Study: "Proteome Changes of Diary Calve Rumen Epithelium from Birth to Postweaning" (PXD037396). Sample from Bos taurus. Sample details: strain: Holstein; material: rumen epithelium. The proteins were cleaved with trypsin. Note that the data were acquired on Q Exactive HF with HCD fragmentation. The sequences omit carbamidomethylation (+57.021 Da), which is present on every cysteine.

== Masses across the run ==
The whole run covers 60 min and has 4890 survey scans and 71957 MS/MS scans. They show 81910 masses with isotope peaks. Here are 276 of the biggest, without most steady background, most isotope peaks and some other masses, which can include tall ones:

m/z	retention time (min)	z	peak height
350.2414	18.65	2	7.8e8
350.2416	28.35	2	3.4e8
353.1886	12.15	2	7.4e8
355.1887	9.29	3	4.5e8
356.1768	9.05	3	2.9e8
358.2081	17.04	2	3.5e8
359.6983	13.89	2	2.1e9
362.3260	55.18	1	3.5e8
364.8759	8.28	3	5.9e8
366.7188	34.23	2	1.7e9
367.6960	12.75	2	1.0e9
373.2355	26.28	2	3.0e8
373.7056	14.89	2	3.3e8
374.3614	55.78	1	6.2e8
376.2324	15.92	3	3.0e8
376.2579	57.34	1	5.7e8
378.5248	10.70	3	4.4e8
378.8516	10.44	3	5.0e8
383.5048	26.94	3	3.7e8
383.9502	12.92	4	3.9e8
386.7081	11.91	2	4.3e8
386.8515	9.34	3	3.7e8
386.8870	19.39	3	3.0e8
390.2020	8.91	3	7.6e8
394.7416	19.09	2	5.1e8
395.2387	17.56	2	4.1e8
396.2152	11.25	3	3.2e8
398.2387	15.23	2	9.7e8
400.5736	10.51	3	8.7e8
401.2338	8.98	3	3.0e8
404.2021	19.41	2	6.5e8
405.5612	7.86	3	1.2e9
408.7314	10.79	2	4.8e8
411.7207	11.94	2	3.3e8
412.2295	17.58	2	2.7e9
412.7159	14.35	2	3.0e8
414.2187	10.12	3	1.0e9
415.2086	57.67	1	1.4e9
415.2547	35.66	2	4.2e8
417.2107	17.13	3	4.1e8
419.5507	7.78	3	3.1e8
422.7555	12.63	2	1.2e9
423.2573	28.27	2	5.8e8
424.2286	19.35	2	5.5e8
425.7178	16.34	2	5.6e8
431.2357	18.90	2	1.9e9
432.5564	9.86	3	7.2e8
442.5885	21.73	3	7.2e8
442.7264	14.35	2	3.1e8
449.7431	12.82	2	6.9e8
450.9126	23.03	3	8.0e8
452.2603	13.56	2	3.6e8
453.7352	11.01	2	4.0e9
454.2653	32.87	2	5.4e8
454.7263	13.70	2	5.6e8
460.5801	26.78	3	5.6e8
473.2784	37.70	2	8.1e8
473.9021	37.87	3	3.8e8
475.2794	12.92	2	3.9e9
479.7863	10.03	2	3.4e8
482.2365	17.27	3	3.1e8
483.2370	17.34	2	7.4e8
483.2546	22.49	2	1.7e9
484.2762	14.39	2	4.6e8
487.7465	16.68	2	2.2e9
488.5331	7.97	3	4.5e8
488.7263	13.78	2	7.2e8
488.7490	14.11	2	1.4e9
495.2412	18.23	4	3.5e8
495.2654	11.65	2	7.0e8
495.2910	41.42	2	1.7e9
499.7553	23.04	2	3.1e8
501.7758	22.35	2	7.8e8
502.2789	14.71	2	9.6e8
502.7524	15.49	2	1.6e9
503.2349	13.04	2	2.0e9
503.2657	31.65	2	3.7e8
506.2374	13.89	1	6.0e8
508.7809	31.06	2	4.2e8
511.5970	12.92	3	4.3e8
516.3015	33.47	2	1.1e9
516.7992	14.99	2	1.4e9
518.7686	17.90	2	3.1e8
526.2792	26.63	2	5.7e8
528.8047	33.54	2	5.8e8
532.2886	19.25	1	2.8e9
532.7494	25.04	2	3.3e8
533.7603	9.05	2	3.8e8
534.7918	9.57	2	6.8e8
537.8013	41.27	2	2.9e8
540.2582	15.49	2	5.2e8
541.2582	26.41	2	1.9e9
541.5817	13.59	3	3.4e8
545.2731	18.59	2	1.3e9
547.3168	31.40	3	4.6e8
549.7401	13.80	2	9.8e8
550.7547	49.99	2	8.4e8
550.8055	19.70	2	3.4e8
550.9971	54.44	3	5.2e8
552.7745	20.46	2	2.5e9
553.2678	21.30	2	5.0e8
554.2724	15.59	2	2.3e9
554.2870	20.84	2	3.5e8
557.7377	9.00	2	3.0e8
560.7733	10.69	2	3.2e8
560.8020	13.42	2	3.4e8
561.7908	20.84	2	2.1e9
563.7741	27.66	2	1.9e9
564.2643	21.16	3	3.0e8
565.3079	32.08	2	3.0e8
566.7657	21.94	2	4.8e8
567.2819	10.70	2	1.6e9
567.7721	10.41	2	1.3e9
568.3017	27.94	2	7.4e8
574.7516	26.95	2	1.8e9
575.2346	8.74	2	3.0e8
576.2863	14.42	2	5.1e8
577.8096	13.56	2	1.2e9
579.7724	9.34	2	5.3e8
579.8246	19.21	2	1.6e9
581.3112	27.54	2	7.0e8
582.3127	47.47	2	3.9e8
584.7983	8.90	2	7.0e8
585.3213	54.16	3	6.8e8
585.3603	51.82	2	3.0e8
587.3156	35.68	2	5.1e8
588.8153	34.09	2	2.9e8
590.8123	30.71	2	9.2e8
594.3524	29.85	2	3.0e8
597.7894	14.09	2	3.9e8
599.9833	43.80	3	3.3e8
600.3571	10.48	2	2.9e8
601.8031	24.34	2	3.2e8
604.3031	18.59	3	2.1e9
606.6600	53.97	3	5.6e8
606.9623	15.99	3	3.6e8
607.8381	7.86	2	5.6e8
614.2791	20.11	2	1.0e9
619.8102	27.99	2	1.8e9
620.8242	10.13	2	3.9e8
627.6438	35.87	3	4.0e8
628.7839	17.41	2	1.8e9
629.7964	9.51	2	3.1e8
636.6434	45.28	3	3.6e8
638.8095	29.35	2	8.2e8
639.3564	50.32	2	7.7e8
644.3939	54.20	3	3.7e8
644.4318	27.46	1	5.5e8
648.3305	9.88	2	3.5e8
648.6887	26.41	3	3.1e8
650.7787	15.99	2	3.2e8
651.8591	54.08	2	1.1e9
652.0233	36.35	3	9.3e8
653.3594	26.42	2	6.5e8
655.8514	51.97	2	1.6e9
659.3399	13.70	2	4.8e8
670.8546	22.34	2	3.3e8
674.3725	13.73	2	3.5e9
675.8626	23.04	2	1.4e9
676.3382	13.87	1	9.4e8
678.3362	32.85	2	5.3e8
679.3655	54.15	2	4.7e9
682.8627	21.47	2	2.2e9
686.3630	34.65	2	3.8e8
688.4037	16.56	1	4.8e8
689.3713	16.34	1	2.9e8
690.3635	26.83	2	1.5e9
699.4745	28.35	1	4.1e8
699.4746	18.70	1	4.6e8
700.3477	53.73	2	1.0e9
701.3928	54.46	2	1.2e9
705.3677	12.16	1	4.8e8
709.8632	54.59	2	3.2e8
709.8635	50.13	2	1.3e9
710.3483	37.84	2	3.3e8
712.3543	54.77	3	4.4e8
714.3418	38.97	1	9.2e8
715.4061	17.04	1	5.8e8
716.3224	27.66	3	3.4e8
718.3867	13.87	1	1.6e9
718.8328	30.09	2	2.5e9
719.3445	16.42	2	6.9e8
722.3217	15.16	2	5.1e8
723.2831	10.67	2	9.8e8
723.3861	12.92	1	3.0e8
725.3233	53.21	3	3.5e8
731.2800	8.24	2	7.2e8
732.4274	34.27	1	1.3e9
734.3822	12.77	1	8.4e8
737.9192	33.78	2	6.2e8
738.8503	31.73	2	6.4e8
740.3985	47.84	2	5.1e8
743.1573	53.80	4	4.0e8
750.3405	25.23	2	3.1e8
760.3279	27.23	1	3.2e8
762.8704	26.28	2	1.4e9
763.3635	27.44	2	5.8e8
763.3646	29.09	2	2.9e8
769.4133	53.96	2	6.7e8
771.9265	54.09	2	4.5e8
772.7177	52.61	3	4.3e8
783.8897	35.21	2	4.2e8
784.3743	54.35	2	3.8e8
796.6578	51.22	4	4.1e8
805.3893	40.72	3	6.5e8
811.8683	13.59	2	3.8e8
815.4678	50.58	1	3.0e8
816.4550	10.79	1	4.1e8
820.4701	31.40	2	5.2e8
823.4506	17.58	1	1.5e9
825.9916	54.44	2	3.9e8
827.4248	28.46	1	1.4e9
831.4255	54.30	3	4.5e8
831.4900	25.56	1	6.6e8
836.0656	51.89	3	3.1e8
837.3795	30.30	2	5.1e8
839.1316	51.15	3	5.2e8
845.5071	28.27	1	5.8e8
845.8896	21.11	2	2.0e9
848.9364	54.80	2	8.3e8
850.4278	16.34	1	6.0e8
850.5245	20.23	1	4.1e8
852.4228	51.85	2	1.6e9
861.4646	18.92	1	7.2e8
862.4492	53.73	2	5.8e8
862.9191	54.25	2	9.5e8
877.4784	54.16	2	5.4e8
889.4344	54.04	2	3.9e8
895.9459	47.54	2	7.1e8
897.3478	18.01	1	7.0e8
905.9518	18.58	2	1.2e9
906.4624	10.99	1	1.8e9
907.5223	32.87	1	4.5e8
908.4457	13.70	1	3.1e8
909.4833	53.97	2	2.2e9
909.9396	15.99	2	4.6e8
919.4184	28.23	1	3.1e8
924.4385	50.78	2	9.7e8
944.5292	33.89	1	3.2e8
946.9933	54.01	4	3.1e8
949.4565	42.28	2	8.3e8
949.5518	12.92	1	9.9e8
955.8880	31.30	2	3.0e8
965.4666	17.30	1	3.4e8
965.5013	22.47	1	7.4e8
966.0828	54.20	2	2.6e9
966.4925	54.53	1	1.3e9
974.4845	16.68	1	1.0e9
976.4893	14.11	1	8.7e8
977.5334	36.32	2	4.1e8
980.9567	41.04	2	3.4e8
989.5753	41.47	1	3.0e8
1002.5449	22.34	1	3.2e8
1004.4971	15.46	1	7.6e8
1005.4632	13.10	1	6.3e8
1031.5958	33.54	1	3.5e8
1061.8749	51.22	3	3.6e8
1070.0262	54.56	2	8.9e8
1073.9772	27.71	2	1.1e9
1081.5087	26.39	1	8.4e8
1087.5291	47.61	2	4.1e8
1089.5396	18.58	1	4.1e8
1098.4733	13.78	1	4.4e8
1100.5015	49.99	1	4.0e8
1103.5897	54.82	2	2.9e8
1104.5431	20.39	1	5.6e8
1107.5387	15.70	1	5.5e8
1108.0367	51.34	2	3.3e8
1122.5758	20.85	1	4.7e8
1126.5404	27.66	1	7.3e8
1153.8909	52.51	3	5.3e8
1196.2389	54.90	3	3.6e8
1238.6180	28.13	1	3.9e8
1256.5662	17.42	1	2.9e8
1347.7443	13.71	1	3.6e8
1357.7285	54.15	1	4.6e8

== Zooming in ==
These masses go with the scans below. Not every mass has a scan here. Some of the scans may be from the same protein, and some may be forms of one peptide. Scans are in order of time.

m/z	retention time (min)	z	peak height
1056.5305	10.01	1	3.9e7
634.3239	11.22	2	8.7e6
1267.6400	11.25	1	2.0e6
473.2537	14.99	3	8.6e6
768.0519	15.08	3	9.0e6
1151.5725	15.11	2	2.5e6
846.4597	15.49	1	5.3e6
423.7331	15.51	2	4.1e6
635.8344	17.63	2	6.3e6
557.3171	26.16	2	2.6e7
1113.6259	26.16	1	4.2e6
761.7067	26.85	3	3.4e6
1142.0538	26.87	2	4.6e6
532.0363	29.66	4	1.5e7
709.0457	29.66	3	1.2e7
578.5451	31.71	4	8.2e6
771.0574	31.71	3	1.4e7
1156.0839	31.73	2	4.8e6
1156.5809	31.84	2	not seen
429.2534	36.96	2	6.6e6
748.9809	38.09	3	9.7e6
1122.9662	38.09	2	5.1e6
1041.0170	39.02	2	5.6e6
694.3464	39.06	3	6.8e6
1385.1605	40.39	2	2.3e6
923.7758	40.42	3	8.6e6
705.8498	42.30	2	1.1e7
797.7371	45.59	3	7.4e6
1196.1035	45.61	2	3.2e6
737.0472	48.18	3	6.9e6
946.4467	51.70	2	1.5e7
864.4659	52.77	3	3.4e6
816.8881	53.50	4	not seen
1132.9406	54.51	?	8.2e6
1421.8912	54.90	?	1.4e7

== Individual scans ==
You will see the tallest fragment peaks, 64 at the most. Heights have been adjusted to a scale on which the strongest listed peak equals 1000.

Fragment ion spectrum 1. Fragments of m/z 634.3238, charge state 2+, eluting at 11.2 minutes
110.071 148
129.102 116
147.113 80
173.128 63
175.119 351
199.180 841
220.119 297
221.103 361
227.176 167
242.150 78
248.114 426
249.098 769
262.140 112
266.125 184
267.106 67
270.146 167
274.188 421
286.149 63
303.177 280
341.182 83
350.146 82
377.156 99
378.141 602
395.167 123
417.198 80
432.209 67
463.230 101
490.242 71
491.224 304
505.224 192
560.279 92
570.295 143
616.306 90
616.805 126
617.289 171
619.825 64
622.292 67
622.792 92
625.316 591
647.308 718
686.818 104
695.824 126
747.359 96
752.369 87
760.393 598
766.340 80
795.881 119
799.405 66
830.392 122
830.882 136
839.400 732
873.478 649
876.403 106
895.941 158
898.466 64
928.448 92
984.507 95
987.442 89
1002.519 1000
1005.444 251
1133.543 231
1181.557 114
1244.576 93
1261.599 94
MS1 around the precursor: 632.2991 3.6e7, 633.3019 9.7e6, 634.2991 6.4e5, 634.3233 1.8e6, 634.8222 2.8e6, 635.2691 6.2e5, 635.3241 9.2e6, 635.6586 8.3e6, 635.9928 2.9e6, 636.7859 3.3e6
Peak assignments:
| m/z | ion |
|---|---|
| 175.119 | y1 |
| 303.177 | y2 |
| 560.279 | y4 |
| 647.308 | y5 |
| 760.393 | y6 |
| 873.478 | y7 |
| 1002.519 | y8 |
| 570.295 | y9(2+) |
| 266.125 | b2 |
| 395.167 | b3 |
| 286.149 | y2-17 |
| 984.507 | y8-18 |
| 248.114 | b2-18 |
| 249.098 | b2-17 |
| 377.156 | b3-18 |
| 378.141 | b3-17 |
| 490.242 | b4-18 |
| 491.224 | b4-17 |
| 625.316 | p-18(2+) |
| 110.071 | immonium H |
Peptide candidates:
1. QHELLSQEQR: 99%
Likely co-fragmented peptide: IISSIEQKEENKGGEDK, charge 3, m/z 635.32; its peaks: y1 147.113, b2 227.176, y2 262.140, y5 505.224, y7 747.359, y8 876.403, y9 1005.444, y10 1133.543, y11 1261.599

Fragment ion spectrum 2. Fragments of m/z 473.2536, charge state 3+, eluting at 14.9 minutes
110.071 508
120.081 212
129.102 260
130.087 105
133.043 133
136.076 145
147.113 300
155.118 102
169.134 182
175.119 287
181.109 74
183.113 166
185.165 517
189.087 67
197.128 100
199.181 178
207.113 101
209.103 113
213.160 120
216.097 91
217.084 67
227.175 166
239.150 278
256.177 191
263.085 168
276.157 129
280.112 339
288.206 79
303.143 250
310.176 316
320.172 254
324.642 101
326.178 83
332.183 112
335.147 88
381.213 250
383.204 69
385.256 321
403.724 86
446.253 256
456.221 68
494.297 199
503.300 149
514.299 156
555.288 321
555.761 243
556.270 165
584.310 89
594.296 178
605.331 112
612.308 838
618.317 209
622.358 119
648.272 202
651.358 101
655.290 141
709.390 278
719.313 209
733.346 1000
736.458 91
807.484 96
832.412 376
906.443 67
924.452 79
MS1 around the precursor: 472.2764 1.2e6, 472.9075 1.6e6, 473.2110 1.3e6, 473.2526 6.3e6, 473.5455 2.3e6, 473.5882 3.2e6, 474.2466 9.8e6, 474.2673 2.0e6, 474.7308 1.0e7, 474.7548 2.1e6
Peak assignments:
| m/z | ion |
|---|---|
| 147.113 | y1 |
| 310.176 | y2 |
| 381.213 | y3 |
| 494.297 | y4 |
| 622.358 | y5 |
| 709.390 | y6 |
| 403.724 | y7(2+) |
| 256.177 | b2 |
| 555.288 | b5 |
| 612.308 | b6 |
| 924.452 | b9 |
| 129.102 | y1-18 |
| 130.087 | y1-17 |
| 605.331 | y5-17 |
| 239.150 | b2-17 |
| 120.081 | b2-17(2+) |
| 594.296 | b6-18 |
| 906.443 | b9-18 |
| 456.221 | internal RPSD |
| 136.076 | immonium Y |
Peptide candidates:
1. VRPSDGPSQIAYK: 99%

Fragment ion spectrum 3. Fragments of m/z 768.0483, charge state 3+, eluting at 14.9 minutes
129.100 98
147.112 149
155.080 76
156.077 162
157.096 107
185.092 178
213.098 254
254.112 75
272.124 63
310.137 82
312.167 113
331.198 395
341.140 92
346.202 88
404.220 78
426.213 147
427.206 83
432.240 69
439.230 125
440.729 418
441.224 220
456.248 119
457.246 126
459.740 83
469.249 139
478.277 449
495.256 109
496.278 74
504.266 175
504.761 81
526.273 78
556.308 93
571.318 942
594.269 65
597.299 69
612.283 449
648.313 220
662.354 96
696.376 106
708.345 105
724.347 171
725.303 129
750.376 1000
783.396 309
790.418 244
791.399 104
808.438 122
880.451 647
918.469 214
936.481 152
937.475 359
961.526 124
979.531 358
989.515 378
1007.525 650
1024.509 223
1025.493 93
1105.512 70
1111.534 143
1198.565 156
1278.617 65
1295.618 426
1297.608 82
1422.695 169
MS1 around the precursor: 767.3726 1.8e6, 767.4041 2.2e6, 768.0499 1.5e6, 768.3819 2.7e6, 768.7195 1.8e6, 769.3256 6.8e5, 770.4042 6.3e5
Peak assignments:
| m/z | ion |
|---|---|
| 147.112 | y1 |
| 571.318 | y5 |
| 783.396 | y7 |
| 880.451 | y8 |
| 440.729 | y8(2+) |
| 937.475 | y9 |
| 1024.509 | y10 |
| 1111.534 | y11 |
| 1198.565 | y12 |
| 1295.618 | y13 |
| 648.313 | y13(2+) |
| 936.481 | b8 |
| 1007.525 | b9 |
| 504.266 | b9(2+) |
| 1422.695 | b14 |
| 129.100 | y1-18 |
| 478.277 | b4-18 |
| 662.354 | b6-18 |
| 790.418 | b7-18 |
| 791.399 | b7-17 |
| 918.469 | b8-18 |
| 459.740 | b8-18(2+) |
| 989.515 | b9-18 |
| 495.256 | b9-18(2+) |
| 979.531 | a9 |
| 155.080 | internal GP |
| 157.096 | internal PS-28 |
| 185.092 | internal PS |
| 254.112 | internal PSS-18 |
| 272.124 | internal PSS |
| 310.137 | internal PPD |
| 469.249 | internal RPSQ |
Peptide candidates:
1. EPLRPSQQAPSSSGPPDPQAQK: 99%

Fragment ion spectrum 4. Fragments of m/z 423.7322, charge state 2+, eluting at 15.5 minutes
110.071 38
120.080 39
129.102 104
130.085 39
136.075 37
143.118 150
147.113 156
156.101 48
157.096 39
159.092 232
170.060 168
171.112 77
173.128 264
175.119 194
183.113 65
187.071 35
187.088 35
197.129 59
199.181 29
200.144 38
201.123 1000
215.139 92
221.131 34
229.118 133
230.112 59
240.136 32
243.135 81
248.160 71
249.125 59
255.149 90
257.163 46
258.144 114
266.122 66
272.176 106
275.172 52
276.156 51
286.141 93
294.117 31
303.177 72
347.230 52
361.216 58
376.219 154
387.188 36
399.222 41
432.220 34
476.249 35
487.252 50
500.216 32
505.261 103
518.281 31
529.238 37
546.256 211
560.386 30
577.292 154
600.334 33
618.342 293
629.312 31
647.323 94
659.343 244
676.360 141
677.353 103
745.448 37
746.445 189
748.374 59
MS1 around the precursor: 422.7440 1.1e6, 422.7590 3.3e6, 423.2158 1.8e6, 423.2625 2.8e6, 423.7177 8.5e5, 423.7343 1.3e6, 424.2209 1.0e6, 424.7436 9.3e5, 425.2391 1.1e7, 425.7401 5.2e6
Peak assignments:
| m/z | ion |
|---|---|
| 147.113 | y1 |
| 275.172 | y2 |
| 376.219 | y3 |
| 505.261 | y4 |
| 618.342 | y5 |
| 229.118 | b2 |
| 129.102 | y1-18 |
| 130.085 | y1-17 |
| 257.163 | y2-18 |
| 258.144 | y2-17 |
| 487.252 | y4-18 |
| 600.334 | y5-18 |
| 201.123 | a2 |
Peptide candidates:
1. DILETQK: 98%

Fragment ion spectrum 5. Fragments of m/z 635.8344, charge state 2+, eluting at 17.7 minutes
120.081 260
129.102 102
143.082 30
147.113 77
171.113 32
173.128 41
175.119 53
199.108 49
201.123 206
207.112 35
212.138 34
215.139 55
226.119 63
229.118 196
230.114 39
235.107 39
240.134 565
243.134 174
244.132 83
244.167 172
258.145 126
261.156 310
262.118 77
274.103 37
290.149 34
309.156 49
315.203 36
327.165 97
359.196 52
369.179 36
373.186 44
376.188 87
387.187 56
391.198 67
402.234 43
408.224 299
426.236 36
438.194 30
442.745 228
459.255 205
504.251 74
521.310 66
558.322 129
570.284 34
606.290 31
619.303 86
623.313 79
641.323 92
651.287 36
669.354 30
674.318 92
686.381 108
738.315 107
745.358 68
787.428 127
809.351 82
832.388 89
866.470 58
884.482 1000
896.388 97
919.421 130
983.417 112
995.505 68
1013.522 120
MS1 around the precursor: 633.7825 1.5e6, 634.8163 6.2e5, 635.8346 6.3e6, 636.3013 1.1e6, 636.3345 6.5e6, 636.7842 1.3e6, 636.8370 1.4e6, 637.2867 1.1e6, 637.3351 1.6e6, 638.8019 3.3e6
Peak assignments:
| m/z | ion |
|---|---|
| 147.113 | y1 |
| 244.167 | y2 |
| 315.203 | y3 |
| 402.234 | y4 |
| 459.255 | y5 |
| 558.322 | y6 |
| 686.381 | y7 |
| 787.428 | y8 |
| 884.482 | y9 |
| 442.745 | y9(2+) |
| 1013.522 | y10 |
| 258.145 | b3 |
| 387.187 | b4 |
| 129.102 | y1-18 |
| 669.354 | y7-17 |
| 866.470 | y9-18 |
| 995.505 | y10-18 |
| 240.134 | b3-18 |
| 369.179 | b4-18 |
| 171.113 | internal PT-28 |
| 173.128 | internal SL-28 |
| 199.108 | internal PT |
| 201.123 | internal SL |
| 215.139 | internal LE-28 |
| 230.114 | internal TQ |
| 243.134 | internal LE |
| 309.156 | internal PTQ-18 |
| 327.165 | internal PTQ |
| 426.236 | internal PTQV |
| 570.284 | internal PTQVGS |
Peptide candidates:
1. GSLEPTQVGSAPK: 99%
Likely co-fragmented peptide: AAFSSASM[Oxidation]SGGAGR, charge 2, m/z 636.78; its peaks: b2 143.082, y1 175.119, b3 290.149, y6 504.251, y7 651.287, y8 738.315, y9 809.351, y10 896.388, y11 983.417

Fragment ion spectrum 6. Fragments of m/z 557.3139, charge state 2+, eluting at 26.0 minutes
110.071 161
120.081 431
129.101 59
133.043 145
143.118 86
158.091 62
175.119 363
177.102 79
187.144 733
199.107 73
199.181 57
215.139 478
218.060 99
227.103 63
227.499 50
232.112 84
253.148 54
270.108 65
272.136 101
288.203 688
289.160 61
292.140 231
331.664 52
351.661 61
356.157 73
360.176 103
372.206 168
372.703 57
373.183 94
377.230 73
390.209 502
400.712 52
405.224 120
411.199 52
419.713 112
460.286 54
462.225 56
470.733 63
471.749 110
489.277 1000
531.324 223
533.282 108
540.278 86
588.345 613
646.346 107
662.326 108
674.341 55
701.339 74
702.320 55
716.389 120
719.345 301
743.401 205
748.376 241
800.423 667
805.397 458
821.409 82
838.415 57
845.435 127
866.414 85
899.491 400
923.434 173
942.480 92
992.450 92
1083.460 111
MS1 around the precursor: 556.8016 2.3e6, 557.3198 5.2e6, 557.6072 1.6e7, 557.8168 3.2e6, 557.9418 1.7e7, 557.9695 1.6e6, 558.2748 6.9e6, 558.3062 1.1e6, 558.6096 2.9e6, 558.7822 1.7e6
Peak assignments:
| m/z | ion |
|---|---|
| 175.119 | y1 |
| 288.203 | y2 |
| 460.286 | y4 |
| 531.324 | y5 |
| 646.346 | y6 |
| 743.401 | y7 |
| 372.206 | y7(2+) |
| 800.423 | y8 |
| 400.712 | y8(2+) |
| 899.491 | y9 |
| 215.139 | b2 |
| 158.091 | y1-17 |
| 187.144 | a2 |
| 270.108 | internal GPD |
Peptide candidates:
1. TLVGPDAATIR: 99%

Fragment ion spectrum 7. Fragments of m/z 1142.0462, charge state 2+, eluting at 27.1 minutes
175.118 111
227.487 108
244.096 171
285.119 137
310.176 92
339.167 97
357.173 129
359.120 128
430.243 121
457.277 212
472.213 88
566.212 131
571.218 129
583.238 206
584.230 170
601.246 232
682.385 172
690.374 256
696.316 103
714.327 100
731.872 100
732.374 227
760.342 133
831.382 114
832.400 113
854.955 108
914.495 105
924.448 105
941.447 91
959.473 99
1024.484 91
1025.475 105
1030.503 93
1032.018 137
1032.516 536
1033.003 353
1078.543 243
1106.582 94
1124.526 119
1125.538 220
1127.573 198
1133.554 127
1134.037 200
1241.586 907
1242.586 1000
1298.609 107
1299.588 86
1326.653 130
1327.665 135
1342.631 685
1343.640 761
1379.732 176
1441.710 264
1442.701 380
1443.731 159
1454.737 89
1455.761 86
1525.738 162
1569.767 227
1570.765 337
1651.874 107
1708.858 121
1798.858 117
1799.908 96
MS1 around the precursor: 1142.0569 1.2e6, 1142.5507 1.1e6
Peak assignments:
| m/z | ion |
|---|---|
| 175.118 | y1 |
| 430.243 | y4 |
| 831.382 | y8 |
| 959.473 | y9 |
| 1030.503 | y10 |
| 1241.586 | y12 |
| 1342.631 | y13 |
| 1441.710 | y14 |
| 1569.767 | y15 |
| 357.173 | b3 |
| 601.246 | b5 |
| 714.327 | b6 |
| 941.447 | b8 |
| 339.167 | b3-18 |
| 583.238 | b5-18 |
| 584.230 | b5-17 |
| 696.316 | b6-18 |
| 924.448 | b8-17 |
| 1024.484 | b9-18 |
| 1025.475 | b9-17 |
| 1133.554 | p-17(2+) |
| 359.120 | internal NED |
| 1242.586 | y12+i |
| 1343.640 | y13+i |
| 1442.701 | y14+i |
| 1570.765 | y15+i |
Peptide candidates:
1. ELNEDIQVTPNAQQGSESPAR: 99%

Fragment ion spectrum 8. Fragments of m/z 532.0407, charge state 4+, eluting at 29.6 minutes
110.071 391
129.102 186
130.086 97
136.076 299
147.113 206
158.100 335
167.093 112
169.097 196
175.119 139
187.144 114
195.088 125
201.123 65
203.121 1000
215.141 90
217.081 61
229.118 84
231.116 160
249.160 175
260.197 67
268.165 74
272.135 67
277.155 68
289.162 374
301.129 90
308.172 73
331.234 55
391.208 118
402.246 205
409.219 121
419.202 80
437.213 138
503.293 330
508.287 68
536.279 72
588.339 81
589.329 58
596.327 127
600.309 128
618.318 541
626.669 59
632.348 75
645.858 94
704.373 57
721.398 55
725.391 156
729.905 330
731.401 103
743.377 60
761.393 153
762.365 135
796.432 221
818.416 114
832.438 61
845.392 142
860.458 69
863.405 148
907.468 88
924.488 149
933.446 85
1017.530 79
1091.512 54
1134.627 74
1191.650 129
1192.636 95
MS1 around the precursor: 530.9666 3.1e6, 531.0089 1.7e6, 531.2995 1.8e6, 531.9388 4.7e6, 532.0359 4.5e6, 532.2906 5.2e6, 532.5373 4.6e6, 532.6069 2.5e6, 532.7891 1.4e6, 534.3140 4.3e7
Peak assignments:
| m/z | ion |
|---|---|
| 147.113 | y1 |
| 260.197 | y2 |
| 331.234 | y3 |
| 588.339 | y5 |
| 725.391 | y6 |
| 796.432 | y7 |
| 924.488 | y8 |
| 1134.627 | y10 |
| 1191.650 | y11 |
| 596.327 | y11(2+) |
| 645.858 | y12(2+) |
| 729.905 | y14(2+) |
| 589.329 | y17(3+) |
| 632.348 | y18(3+) |
| 231.116 | b2 |
| 129.102 | y1-18 |
| 130.086 | y1-17 |
| 907.468 | y8-17 |
| 721.398 | y14-17(2+) |
| 203.121 | a2 |
| 268.165 | internal PAV |
| 308.172 | internal LGH |
| 437.213 | internal ELGH |
| 110.071 | immonium H |
Peptide candidates:
1. MVELGHPAVGPIQAHQEALK: 90%

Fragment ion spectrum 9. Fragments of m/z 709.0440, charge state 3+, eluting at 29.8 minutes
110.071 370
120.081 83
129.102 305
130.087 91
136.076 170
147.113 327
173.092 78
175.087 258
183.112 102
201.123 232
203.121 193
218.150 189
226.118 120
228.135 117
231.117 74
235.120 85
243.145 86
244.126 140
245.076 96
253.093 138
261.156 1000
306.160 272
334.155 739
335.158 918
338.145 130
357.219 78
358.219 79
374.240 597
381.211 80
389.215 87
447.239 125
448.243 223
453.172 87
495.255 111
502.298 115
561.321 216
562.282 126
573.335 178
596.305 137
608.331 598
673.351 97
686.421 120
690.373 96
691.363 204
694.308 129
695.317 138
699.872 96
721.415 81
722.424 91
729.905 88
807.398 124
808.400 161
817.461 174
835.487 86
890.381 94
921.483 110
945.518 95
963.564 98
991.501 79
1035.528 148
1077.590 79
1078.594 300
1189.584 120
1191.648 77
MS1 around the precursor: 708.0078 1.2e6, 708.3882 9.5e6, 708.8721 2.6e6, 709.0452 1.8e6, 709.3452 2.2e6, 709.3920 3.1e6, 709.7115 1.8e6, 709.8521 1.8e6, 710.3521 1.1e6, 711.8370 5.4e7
Same neutral mass as scan 8, in a different charge state and at about the same time. The peaks in common include that scan's b2, y1, y11 and y14(2+).
Peak assignments:
| m/z | ion |
|---|---|
| 147.113 | y1 |
| 1191.648 | y11 |
| 729.905 | y14(2+) |
| 231.117 | b2 |
| 991.501 | b10 |
| 129.102 | y1-18 |
| 130.087 | y1-17 |
| 203.121 | a2 |
| 110.071 | immonium H |
Peptide candidates:
1. MVELGHPAVGPIQAHQEALK: 90%
Likely co-fragmented peptide: EVDEQMLAIQNK, charge 2, m/z 709.35; its peaks: y2 261.156, y3 389.215, y4 502.298, y5 573.335, y6 686.421, y7 817.461, y8 945.518, y10 1189.584

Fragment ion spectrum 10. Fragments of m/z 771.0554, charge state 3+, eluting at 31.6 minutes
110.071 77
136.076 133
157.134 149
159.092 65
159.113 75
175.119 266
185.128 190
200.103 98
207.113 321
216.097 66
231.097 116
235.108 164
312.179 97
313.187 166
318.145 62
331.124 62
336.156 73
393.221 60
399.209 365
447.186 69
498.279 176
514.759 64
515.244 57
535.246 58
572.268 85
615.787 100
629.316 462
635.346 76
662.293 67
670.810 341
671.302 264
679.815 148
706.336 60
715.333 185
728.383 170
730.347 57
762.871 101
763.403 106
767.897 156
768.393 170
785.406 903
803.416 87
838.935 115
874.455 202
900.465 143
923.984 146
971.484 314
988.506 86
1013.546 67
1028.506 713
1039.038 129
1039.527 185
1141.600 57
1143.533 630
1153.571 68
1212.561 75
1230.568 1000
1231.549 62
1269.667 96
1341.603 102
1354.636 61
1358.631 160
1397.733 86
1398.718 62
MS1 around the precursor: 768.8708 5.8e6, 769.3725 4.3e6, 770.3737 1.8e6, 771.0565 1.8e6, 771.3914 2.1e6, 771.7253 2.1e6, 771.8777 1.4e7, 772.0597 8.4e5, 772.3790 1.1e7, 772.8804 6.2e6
Peak assignments:
| m/z | ion |
|---|---|
| 175.119 | y1 |
| 393.221 | y3 |
| 635.346 | y5 |
| 763.403 | y6 |
| 900.465 | y7 |
| 1013.546 | y8 |
| 1141.600 | y9 |
| 1269.667 | y10 |
| 1397.733 | y11 |
| 767.897 | y12(2+) |
| 803.416 | y13(2+) |
| 838.935 | y14(2+) |
| 874.455 | y15(2+) |
| 923.984 | y16(2+) |
| 988.506 | y17(2+) |
| 1039.038 | y18(2+) |
| 235.108 | b2 |
| 336.156 | b3 |
| 706.336 | b7 |
| 498.279 | y8-18(2+) |
| 318.145 | b3-18 |
| 447.186 | b4-18 |
| 207.113 | a2 |
| 313.187 | internal VAAA |
| 110.071 | immonium H |
| 136.076 | immonium Y |
| 768.393 | y12(2+)+i |
Peptide candidates:
1. AYTEVAAAHQQQLHQLEFAR: 99%

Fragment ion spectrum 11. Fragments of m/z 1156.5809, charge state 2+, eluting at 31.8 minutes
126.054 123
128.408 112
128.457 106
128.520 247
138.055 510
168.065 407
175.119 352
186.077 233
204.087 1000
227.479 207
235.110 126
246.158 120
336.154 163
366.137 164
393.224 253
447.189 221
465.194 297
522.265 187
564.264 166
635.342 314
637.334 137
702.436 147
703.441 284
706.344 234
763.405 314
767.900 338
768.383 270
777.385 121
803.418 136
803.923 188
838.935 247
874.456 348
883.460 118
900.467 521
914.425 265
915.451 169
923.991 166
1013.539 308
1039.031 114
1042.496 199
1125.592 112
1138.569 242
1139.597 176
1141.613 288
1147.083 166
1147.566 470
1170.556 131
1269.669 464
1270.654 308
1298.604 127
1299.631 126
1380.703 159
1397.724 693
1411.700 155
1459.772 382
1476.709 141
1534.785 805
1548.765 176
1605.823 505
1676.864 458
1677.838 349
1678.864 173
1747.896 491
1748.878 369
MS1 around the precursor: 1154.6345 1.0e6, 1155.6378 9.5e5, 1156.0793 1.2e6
Peak assignments:
| m/z | ion |
|---|---|
| 175.119 | y1 |
| 246.158 | y2 |
| 393.224 | y3 |
| 522.265 | y4 |
| 635.342 | y5 |
| 763.405 | y6 |
| 900.467 | y7 |
| 1013.539 | y8 |
| 1141.613 | y9 |
| 1269.669 | y10 |
| 1397.724 | y11 |
| 1534.785 | y12 |
| 767.900 | y12(2+) |
| 1605.823 | y13 |
| 803.418 | y13(2+) |
| 1676.864 | y14 |
| 838.935 | y14(2+) |
| 1747.896 | y15 |
| 874.456 | y15(2+) |
| 923.991 | y16(2+) |
| 1039.031 | y18(2+) |
| 235.110 | b2 |
| 336.154 | b3 |
| 465.194 | b4 |
| 564.264 | b5 |
| 706.344 | b7 |
| 777.385 | b8 |
| 914.425 | b9 |
| 1042.496 | b10 |
| 1170.556 | b11 |
| 1298.604 | b12 |
| 1411.700 | b13 |
| 1548.765 | b14 |
| 1380.703 | y11-17 |
| 447.189 | b4-18 |
| 1147.083 | p-18(2+) |
| 1147.566 | p-17(2+) |
| 803.923 | y13(2+)+i |
Peptide candidates:
1. AYTEVAAAHQQQLHQLEFAR as its M+1 isotope: 99%

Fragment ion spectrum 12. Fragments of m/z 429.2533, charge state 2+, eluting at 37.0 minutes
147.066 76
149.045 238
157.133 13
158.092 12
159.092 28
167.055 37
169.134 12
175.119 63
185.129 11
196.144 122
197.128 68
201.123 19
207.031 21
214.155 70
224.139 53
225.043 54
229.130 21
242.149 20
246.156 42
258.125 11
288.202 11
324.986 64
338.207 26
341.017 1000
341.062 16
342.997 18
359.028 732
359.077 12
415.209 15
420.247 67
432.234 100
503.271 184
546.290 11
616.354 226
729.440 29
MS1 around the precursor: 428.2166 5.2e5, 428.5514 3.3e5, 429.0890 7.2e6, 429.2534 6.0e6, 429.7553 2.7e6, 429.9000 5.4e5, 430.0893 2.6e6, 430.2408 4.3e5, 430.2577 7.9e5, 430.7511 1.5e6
Peak assignments:
| m/z | ion |
|---|---|
| 175.119 | y1 |
| 246.156 | y2 |
| 432.234 | y3 |
| 503.271 | y4 |
| 616.354 | y5 |
| 729.440 | y6 |
| 242.149 | b2 |
| 158.092 | y1-17 |
| 229.130 | y2-17 |
| 415.209 | y3-17 |
| 224.139 | b2-18 |
| 338.207 | b3-17 |
| 214.155 | a2 |
| 420.247 | p-18(2+) |
| 159.092 | immonium W |
Peptide candidates:
1. QLLAWAR: 99%

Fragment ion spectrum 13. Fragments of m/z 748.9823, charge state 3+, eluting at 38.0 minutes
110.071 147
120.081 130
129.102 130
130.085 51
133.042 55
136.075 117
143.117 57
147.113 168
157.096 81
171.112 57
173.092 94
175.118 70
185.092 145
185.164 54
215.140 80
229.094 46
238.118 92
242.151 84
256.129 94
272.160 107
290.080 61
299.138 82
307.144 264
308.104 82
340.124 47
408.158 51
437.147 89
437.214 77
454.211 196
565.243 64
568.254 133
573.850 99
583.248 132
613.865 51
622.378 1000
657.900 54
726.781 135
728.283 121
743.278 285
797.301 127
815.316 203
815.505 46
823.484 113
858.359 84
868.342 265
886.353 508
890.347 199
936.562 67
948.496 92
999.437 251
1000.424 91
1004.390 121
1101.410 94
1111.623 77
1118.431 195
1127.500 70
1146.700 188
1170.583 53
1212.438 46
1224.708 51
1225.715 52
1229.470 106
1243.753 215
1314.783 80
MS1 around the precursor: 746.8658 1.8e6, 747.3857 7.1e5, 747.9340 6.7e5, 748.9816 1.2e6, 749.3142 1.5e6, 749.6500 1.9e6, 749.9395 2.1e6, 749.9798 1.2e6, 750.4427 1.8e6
Peak assignments:
| m/z | ion |
|---|---|
| 147.113 | y1 |
| 307.144 | y2 |
| 454.211 | y3 |
| 583.248 | y4 |
| 743.278 | y5 |
| 890.347 | y6 |
| 1004.390 | y7 |
| 1118.431 | y8 |
| 171.112 | b2 |
| 437.214 | b4 |
| 568.254 | b5 |
| 728.283 | b6 |
| 815.316 | b7 |
| 408.158 | b7(2+) |
| 886.353 | b8 |
| 999.437 | b9 |
| 1127.500 | b10 |
| 129.102 | y1-18 |
| 130.085 | y1-17 |
| 565.243 | y4-18 |
| 1101.410 | y8-17 |
| 1229.470 | y9-17 |
| 797.301 | b7-18 |
| 868.342 | b8-18 |
| 143.117 | a2 |
| 272.160 | a3 |
| 858.359 | a8 |
| 229.094 | internal NN |
| 242.151 | internal LQ |
| 290.080 | internal CE |
| 308.104 | internal FC |
| 437.147 | internal FCE |
| 110.071 | immonium H |
| 120.081 | immonium F |
| 133.042 | immonium C(cam) |
Peptide candidates:
1. AVEHMCSALQNNFCEFCK: 99%

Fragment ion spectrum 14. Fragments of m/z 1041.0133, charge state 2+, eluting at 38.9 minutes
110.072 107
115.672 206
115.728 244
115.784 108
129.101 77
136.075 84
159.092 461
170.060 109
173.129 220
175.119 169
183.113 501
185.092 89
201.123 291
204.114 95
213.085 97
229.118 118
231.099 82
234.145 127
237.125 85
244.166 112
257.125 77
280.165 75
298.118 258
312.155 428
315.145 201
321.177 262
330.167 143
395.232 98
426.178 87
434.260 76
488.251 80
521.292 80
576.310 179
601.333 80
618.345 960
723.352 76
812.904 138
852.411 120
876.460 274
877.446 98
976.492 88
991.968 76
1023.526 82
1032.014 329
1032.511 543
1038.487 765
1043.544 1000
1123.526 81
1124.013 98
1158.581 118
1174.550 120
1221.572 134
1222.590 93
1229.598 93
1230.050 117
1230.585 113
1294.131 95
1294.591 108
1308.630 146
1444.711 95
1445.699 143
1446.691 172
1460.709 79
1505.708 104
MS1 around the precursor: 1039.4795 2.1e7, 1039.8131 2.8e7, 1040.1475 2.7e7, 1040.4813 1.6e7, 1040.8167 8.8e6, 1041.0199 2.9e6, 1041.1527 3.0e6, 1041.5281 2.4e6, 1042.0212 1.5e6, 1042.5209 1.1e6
Peak assignments:
| m/z | ion |
|---|---|
| 175.119 | y1 |
| 576.310 | y5 |
| 1043.544 | y9 |
| 1158.581 | y10 |
| 812.904 | y13(2+) |
| 976.492 | y16(2+) |
| 229.118 | b2 |
| 1038.487 | b8 |
| 1505.708 | b12 |
| 1460.709 | y12-17 |
| 201.123 | a2 |
| 1032.014 | p-18(2+) |
| 1032.511 | p-17(2+) |
| 136.075 | immonium Y |
Peptide candidates:
1. EVVEFYRDPQLESNLSR: 99%
Likely co-fragmented peptide: VTEWQQTYTYDSGIHSGANTCVPSLSSK, charge 3, m/z 1039.48; its peaks: y2 234.145, y3 321.177, b3 330.167, y4 434.260, y5 521.292, y6 618.345, y8 877.446

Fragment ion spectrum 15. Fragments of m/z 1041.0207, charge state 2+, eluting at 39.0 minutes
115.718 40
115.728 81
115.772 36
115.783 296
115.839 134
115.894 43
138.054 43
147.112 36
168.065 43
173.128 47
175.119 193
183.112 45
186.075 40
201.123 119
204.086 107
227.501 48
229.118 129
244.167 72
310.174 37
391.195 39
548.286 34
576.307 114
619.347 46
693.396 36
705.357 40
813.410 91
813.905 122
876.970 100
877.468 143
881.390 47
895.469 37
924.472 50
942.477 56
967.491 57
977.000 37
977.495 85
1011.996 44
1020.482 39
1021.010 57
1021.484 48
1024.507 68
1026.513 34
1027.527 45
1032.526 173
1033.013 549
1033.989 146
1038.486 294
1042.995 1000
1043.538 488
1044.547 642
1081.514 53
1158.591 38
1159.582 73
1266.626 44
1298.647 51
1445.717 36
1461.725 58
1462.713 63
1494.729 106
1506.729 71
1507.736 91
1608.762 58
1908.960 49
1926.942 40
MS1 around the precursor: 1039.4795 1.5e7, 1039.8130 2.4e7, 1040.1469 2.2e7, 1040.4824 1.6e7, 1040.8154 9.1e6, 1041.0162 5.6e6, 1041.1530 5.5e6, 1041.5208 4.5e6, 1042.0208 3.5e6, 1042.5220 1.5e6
Same precursor as scan 14 and at about the same time. The peaks in common include scan 14's b2, b8, y1, y5, y9 and y10.
Peak assignments:
| m/z | ion |
|---|---|
| 175.119 | y1 |
| 576.307 | y5 |
| 705.357 | y6 |
| 1043.538 | y9 |
| 1158.591 | y10 |
| 229.118 | b2 |
| 1038.486 | b8 |
| 1026.513 | y9-17 |
| 967.491 | y16-18(2+) |
| 310.174 | b3-18 |
| 1020.482 | b8-18 |
| 201.123 | a2 |
| 1021.484 | b8-18+i |
Peptide candidates:
1. EVVEFYRDPQLESNLSR: 90%

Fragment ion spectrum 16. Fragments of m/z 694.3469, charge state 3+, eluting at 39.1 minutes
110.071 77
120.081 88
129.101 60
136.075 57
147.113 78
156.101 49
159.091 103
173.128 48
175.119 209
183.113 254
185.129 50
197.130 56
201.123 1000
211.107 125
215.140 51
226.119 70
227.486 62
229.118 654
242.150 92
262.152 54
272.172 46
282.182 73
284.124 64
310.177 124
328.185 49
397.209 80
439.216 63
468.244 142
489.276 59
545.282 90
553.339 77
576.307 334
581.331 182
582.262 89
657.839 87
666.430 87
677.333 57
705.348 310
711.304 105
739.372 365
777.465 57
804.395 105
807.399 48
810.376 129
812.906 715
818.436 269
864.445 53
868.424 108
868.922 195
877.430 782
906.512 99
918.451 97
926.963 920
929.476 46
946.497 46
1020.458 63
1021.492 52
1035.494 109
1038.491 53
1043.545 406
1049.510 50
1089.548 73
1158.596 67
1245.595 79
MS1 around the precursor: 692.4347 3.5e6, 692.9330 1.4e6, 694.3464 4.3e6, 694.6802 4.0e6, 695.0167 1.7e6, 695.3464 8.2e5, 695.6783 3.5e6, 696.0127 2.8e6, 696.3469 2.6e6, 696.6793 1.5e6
Same neutral mass as scan 14, at another charge and at about the same time. The peaks in common include that scan's b2, b8, y1, y5, y9 and y13(2+).
Peak assignments:
| m/z | ion |
|---|---|
| 175.119 | y1 |
| 262.152 | y2 |
| 489.276 | y4 |
| 576.307 | y5 |
| 705.348 | y6 |
| 818.436 | y7 |
| 946.497 | y8 |
| 1043.545 | y9 |
| 657.839 | y11(2+) |
| 739.372 | y12(2+) |
| 812.906 | y13(2+) |
| 877.430 | y14(2+) |
| 926.963 | y15(2+) |
| 229.118 | b2 |
| 328.185 | b3 |
| 1038.491 | b8 |
| 929.476 | y8-17 |
| 804.395 | y13-17(2+) |
| 868.424 | y14-18(2+) |
| 868.922 | y14-17(2+) |
| 918.451 | y15-17(2+) |
| 211.107 | b2-18 |
| 310.177 | b3-18 |
| 439.216 | b4-18 |
| 1245.595 | b10-18 |
| 201.123 | a2 |
| 226.119 | internal PQ |
| 242.150 | internal QL |
| 468.244 | internal PQLE |
| 120.081 | immonium F |
| 136.075 | immonium Y |
Peptide candidates:
1. EVVEFYRDPQLESNLSR: 99%

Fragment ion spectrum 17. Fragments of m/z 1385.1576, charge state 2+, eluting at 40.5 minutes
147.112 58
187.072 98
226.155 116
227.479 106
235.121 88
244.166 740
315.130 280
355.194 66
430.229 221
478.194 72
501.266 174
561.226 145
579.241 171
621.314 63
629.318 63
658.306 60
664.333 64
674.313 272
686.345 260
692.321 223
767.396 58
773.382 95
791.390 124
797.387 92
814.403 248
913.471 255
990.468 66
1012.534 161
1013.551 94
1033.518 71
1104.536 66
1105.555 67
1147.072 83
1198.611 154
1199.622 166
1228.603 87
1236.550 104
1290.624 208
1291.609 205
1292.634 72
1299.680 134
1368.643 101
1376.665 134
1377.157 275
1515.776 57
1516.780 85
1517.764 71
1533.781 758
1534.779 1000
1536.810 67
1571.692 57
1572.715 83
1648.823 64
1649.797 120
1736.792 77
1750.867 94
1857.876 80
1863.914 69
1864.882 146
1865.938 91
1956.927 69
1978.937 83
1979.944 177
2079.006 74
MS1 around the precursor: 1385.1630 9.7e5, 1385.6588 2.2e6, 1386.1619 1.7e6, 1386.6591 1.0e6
Peak assignments:
| m/z | ion |
|---|---|
| 147.112 | y1 |
| 244.166 | y2 |
| 430.229 | y4 |
| 501.266 | y5 |
| 629.318 | y6 |
| 686.345 | y7 |
| 814.403 | y8 |
| 913.471 | y9 |
| 1012.534 | y10 |
| 1198.611 | y11 |
| 1299.680 | y12 |
| 1533.781 | y14 |
| 767.396 | y14(2+) |
| 1648.823 | y15 |
| 1863.914 | y17 |
| 1978.937 | y18 |
| 187.072 | b2 |
| 315.130 | b3 |
| 478.194 | b4 |
| 579.241 | b5 |
| 692.321 | b6 |
| 791.390 | b7 |
| 1236.550 | b11 |
| 1571.692 | b14 |
| 226.155 | y2-18 |
| 355.194 | y3-18 |
| 797.387 | y8-17 |
| 1515.776 | y14-18 |
| 561.226 | b5-18 |
| 674.313 | b6-18 |
| 773.382 | b7-18 |
| 664.333 | a6 |
| 1376.665 | p-17(2+) |
| 235.121 | internal PH |
| 621.314 | internal PHTWV |
| 1199.622 | y11+i |
| 1377.157 | p-17(2+)+i |
| 1516.780 | y14-18+i |
| 1534.779 | y14+i |
| 1979.944 | y18+i |
Peptide candidates:
1. GEQYTLVDNTDPHTWVVQGQAGEPK: 99%

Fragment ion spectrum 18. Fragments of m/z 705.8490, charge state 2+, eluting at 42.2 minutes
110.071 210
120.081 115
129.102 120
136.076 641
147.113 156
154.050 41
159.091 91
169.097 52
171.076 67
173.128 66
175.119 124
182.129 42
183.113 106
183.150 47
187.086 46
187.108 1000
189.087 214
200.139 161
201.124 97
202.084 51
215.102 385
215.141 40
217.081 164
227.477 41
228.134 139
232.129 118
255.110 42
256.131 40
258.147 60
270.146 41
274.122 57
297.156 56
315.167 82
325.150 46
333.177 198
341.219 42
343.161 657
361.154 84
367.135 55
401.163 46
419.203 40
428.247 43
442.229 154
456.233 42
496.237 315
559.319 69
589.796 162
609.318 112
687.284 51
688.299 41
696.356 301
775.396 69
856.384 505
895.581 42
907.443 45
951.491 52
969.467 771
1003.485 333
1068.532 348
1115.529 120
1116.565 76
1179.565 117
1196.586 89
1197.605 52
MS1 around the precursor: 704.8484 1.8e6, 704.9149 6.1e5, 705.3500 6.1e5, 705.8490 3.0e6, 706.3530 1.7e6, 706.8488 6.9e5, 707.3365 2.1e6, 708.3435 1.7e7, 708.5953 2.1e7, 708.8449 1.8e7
Peak assignments:
| m/z | ion |
|---|---|
| 147.113 | y1 |
| 333.177 | y3 |
| 496.237 | y4 |
| 609.318 | y5 |
| 696.356 | y6 |
| 856.384 | y7 |
| 969.467 | y8 |
| 1068.532 | y9 |
| 1196.586 | y10 |
| 215.102 | b2 |
| 343.161 | b3 |
| 442.229 | b4 |
| 129.102 | y1-18 |
| 258.147 | y2-18 |
| 1179.565 | y10-17 |
| 589.796 | y10-18(2+) |
| 325.150 | b3-18 |
| 187.108 | a2 |
| 315.167 | a3 |
| 173.128 | internal SL-28 |
| 183.113 | internal SL-18 |
| 200.139 | internal VQ-28 |
| 201.124 | internal SL |
| 228.134 | internal VQ |
| 274.122 | internal LC |
| 341.219 | internal QVL |
| 361.154 | internal LCS |
| 136.076 | immonium Y |
Peptide candidates:
1. DVQVLCSLYGEK: 99%
Likely co-fragmented peptide: SEEWVDNHLPMTDAELAR, charge 3, m/z 704.99; its peaks: y1 175.119, b2 217.081, y5 559.319, y7 775.396, y9 1003.485, y10 1116.565

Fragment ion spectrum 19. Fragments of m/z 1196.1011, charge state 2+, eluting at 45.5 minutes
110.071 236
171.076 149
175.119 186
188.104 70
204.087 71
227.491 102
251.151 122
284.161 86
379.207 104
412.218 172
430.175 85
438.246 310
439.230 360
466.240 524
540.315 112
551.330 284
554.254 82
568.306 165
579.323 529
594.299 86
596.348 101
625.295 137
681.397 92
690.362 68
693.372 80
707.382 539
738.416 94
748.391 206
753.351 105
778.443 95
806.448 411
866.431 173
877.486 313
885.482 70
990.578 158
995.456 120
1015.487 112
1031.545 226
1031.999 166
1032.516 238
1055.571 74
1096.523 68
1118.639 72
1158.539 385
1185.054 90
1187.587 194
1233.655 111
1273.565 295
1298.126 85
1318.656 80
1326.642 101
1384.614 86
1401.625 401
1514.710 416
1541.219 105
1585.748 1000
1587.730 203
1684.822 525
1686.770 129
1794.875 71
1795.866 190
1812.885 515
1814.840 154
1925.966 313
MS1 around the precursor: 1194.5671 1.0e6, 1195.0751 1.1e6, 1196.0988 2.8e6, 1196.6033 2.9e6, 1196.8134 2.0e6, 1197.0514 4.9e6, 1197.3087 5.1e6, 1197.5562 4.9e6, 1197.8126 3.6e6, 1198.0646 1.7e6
Peak assignments:
| m/z | ion |
|---|---|
| 175.119 | y1 |
| 439.230 | y3 |
| 554.254 | y4 |
| 625.295 | y5 |
| 753.351 | y6 |
| 866.431 | y7 |
| 1158.539 | y9 |
| 1273.565 | y10 |
| 1401.625 | y11 |
| 1514.710 | y12 |
| 1585.748 | y13 |
| 1684.822 | y14 |
| 1812.885 | y15 |
| 1925.966 | y16 |
| 466.240 | b4 |
| 579.323 | b5 |
| 707.382 | b6 |
| 806.448 | b7 |
| 877.486 | b8 |
| 990.578 | b9 |
| 1118.639 | b10 |
| 1233.655 | b11 |
| 1794.875 | y15-18 |
| 690.362 | b6-17 |
| 438.246 | a4 |
| 551.330 | a5 |
| 1187.587 | p-17(2+) |
| 251.151 | internal HL |
| 379.207 | internal QHL |
| 110.071 | immonium H |
Peptide candidates:
1. LSQHLQVALQDYELQADTYR: 99%

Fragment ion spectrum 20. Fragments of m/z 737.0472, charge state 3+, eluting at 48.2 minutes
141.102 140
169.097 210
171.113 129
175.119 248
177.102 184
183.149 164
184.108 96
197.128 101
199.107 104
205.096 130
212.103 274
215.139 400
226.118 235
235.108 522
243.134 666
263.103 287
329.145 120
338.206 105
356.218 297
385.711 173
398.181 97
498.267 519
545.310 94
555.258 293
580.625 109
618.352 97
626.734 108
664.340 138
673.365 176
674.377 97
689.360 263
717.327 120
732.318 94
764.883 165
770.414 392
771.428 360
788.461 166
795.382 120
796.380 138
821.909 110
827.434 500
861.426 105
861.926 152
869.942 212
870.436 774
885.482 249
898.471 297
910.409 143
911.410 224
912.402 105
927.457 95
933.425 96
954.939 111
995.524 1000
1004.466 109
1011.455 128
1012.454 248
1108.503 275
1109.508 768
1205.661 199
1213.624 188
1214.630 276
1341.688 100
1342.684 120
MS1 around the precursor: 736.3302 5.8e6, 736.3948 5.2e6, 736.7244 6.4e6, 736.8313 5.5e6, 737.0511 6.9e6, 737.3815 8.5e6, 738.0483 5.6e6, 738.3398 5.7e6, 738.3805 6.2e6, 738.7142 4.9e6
Peak assignments:
| m/z | ion |
|---|---|
| 175.119 | y1 |
| 545.310 | y4 |
| 673.365 | y6 |
| 770.414 | y7 |
| 385.711 | y7(2+) |
| 827.434 | y8 |
| 898.471 | y9 |
| 995.524 | y10 |
| 498.267 | y10(2+) |
| 1205.661 | y12 |
| 205.096 | b2 |
| 933.425 | b9 |
| 1004.466 | b10 |
| 177.102 | a2 |
| 212.103 | internal GPG |
| 226.118 | internal PAG |
| 329.145 | internal AQE |
Peptide candidates:
1. GFESALAQEAPIPAGPGALQER: 90%
Likely co-fragmented peptide: DFTPTDMAEFAAR, charge 2, m/z 736.33; its peaks: b2 263.103, y6 664.340, y7 795.382, y8 910.409, y9 1011.455, y10 1108.503

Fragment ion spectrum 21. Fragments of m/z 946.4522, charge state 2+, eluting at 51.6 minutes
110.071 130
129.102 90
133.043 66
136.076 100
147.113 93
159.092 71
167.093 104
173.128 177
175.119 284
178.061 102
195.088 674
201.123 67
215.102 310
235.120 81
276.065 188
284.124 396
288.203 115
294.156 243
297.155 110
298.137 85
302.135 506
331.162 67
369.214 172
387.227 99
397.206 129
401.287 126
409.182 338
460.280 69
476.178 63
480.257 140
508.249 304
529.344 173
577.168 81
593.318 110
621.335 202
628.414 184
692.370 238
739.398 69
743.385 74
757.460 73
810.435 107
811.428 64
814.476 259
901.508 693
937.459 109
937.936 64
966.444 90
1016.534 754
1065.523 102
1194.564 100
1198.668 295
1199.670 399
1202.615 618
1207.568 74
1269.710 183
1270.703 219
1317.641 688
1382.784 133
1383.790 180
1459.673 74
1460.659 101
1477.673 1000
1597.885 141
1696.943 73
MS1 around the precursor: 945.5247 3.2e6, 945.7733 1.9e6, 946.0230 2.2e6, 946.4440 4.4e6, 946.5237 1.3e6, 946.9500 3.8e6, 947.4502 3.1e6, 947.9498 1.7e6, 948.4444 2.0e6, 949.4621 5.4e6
Peak assignments:
| m/z | ion |
|---|---|
| 175.119 | y1 |
| 288.203 | y2 |
| 401.287 | y3 |
| 529.344 | y4 |
| 628.414 | y5 |
| 757.460 | y6 |
| 814.476 | y7 |
| 901.508 | y8 |
| 1016.534 | y9 |
| 1202.615 | y10 |
| 1317.641 | y11 |
| 1477.673 | y12 |
| 215.102 | b2 |
| 302.135 | b3 |
| 1459.673 | y12-18 |
| 284.124 | b3-18 |
| 397.206 | b4-18 |
| 937.936 | p-17(2+) |
| 173.128 | internal SI-28 |
| 201.123 | internal SI |
| 276.065 | internal CD |
| 476.178 | internal DSIC |
| 577.168 | internal CDWD |
| 133.043 | immonium C(cam) |
| 159.092 | immonium W |
Peptide candidates:
1. VDSICDWDSGEVQLLR: 99%

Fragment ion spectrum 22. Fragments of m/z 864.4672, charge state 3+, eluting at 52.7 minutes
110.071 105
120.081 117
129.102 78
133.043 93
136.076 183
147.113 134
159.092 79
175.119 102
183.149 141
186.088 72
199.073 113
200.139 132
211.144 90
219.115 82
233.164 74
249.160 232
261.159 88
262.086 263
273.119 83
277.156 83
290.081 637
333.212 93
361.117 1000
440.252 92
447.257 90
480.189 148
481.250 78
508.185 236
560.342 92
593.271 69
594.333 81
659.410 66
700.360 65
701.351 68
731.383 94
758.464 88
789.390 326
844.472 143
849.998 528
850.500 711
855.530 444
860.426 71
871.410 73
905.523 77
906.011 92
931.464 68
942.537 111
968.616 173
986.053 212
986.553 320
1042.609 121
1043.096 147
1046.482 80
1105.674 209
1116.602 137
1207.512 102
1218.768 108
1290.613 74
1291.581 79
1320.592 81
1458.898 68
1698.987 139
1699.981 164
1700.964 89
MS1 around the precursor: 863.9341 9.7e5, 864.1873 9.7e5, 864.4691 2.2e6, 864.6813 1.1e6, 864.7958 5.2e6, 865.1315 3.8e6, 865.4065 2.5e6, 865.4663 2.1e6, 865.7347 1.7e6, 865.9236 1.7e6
Peak assignments:
| m/z | ion |
|---|---|
| 147.113 | y1 |
| 333.212 | y3 |
| 447.257 | y4 |
| 560.342 | y5 |
| 659.410 | y6 |
| 855.530 | y8 |
| 968.616 | y9 |
| 1105.674 | y10 |
| 1218.768 | y11 |
| 1698.987 | y17 |
| 849.998 | y17(2+) |
| 942.537 | y19(2+) |
| 986.053 | y20(2+) |
| 1042.609 | y21(2+) |
| 290.081 | b2 |
| 361.117 | b3 |
| 508.185 | b4 |
| 129.102 | y1-18 |
| 905.523 | y18-17(2+) |
| 133.043 | a1 |
| 262.086 | a2 |
| 480.189 | a4 |
| 183.149 | internal LP-28 |
| 186.088 | internal GQ |
| 211.144 | internal LP |
| 219.115 | internal AF |
| 233.164 | internal FL-28 |
| 261.159 | internal FL |
| 273.119 | internal SGQ |
| 110.071 | immonium H |
| 120.081 | immonium F |
| 850.500 | y17(2+)+i |
| 986.553 | y20(2+)+i |
| 1699.981 | y17+i |
Peptide candidates:
1. CEAFLSGQPSGPAALHLPVVLNSVK: 90%

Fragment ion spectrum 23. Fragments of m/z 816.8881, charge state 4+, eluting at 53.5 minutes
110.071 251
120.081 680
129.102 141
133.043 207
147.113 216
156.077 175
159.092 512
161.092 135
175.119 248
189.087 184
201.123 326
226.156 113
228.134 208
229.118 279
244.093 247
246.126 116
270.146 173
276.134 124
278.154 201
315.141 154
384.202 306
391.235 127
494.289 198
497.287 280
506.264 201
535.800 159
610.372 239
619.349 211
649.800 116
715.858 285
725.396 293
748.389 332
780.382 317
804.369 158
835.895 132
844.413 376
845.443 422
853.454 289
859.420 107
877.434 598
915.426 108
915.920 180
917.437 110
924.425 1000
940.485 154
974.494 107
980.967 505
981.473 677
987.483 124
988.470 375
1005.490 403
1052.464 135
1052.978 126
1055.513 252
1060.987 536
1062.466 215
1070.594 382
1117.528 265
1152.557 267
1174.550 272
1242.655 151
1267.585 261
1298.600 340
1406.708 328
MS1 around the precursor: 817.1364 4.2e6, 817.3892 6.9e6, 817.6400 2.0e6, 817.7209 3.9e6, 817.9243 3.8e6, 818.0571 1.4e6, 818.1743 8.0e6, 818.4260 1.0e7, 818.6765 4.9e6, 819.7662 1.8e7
Peak assignments:
| m/z | ion |
|---|---|
| 175.119 | y1 |
| 494.289 | y3 |
| 974.494 | y7 |
| 715.858 | y11(2+) |
| 780.382 | y12(2+) |
| 844.413 | y13(2+) |
| 924.425 | y14(2+) |
| 980.967 | y15(2+) |
| 1060.987 | y16(2+) |
| 1117.528 | y17(2+) |
| 1174.550 | y18(2+) |
| 229.118 | b2 |
| 804.369 | b6 |
| 835.895 | y13-17(2+) |
| 915.426 | y14-18(2+) |
| 915.920 | y14-17(2+) |
| 1052.464 | y16-17(2+) |
| 201.123 | a2 |
| 228.134 | internal LN |
| 110.071 | immonium H |
| 120.081 | immonium F |
| 133.043 | immonium C(cam) |
| 159.092 | immonium W |
| 981.473 | y15(2+)+i |
Peptide candidates:
1. VEWQNFLNLCICQESQLQHVEDYRR: 99%
Likely co-fragmented peptide: FVHLLDQSDQDFQEELDLMK, charge 3, m/z 817.39; its peaks: y1 147.113, y2 278.154, b3 384.202, y3 391.235, b4 497.287, y4 506.264, b5 610.372, y5 619.349, b6 725.396, y6 748.389, b7 853.454, y7 877.434, b8 940.485, y8 1005.490, b9 1055.513, y9 1152.557, y10 1267.585, b11 1298.600

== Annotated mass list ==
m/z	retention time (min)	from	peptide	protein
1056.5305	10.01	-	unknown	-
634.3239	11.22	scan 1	QHELLSQEQR	EVPL
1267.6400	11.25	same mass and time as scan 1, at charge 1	QHELLSQEQR	EVPL
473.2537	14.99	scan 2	VRPSDGPSQIAYK	EVPL
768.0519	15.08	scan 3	EPLRPSQQAPSSSGPPDPQAQK	EVPL
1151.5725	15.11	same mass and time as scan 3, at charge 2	EPLRPSQQAPSSSGPPDPQAQK	EVPL
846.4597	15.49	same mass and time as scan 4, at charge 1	DILETQK	EVPL
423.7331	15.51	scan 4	DILETQK	EVPL
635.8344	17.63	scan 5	GSLEPTQVGSAPK	EVPL
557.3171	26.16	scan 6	TLVGPDAATIR	EVPL
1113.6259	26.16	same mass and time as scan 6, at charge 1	TLVGPDAATIR	EVPL
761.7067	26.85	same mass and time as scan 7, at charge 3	ELNEDIQVTPNAQQGSESPAR	EVPL
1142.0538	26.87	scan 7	ELNEDIQVTPNAQQGSESPAR	EVPL
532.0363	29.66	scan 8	MVELGHPAVGPIQAHQEALK	EVPL
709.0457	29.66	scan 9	MVELGHPAVGPIQAHQEALK	EVPL
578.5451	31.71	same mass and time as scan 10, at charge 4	AYTEVAAAHQQQLHQLEFAR	EVPL
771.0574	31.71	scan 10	AYTEVAAAHQQQLHQLEFAR	EVPL
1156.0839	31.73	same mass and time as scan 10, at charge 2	AYTEVAAAHQQQLHQLEFAR	EVPL
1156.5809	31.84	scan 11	AYTEVAAAHQQQLHQLEFAR as its M+1 isotope	EVPL
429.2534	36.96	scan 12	QLLAWAR	EVPL
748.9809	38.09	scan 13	AVEHMCSALQNNFCEFCK	EVPL
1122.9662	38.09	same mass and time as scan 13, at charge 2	AVEHMCSALQNNFCEFCK	EVPL
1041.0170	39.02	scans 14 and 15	EVVEFYRDPQLESNLSR	EVPL
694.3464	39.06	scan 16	EVVEFYRDPQLESNLSR	EVPL
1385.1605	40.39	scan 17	GEQYTLVDNTDPHTWVVQGQAGEPK	EVPL
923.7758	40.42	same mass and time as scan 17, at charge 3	GEQYTLVDNTDPHTWVVQGQAGEPK	EVPL
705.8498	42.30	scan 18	DVQVLCSLYGEK	EVPL
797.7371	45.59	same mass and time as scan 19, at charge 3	LSQHLQVALQDYELQADTYR	EVPL
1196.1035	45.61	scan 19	LSQHLQVALQDYELQADTYR	EVPL
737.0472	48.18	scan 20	GFESALAQEAPIPAGPGALQER	EVPL
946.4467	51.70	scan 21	VDSICDWDSGEVQLLR	EVPL
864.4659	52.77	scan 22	CEAFLSGQPSGPAALHLPVVLNSVK	EVPL
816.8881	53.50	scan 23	VEWQNFLNLCICQESQLQHVEDYRR	EVPL
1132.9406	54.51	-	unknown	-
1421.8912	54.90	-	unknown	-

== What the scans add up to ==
- Scans 1, 2, 3, 4, 5, 6, 7, 8, 9, 10, 11, 12, 13, 14, 15, 16, 17, 18, 19, 20, 21, 22 and 23: 19 peptides of Envoplakin (EVPL, E1B9N6). These scans cover residues 56-62, 198-208, 273-282, 293-337, 418-458, 499-520, 538-544, 584-608, 613-624, 644-665, 692-709, 768-780, 804-836, 857-876, 883-903 and 952-968 of its 2017 residues.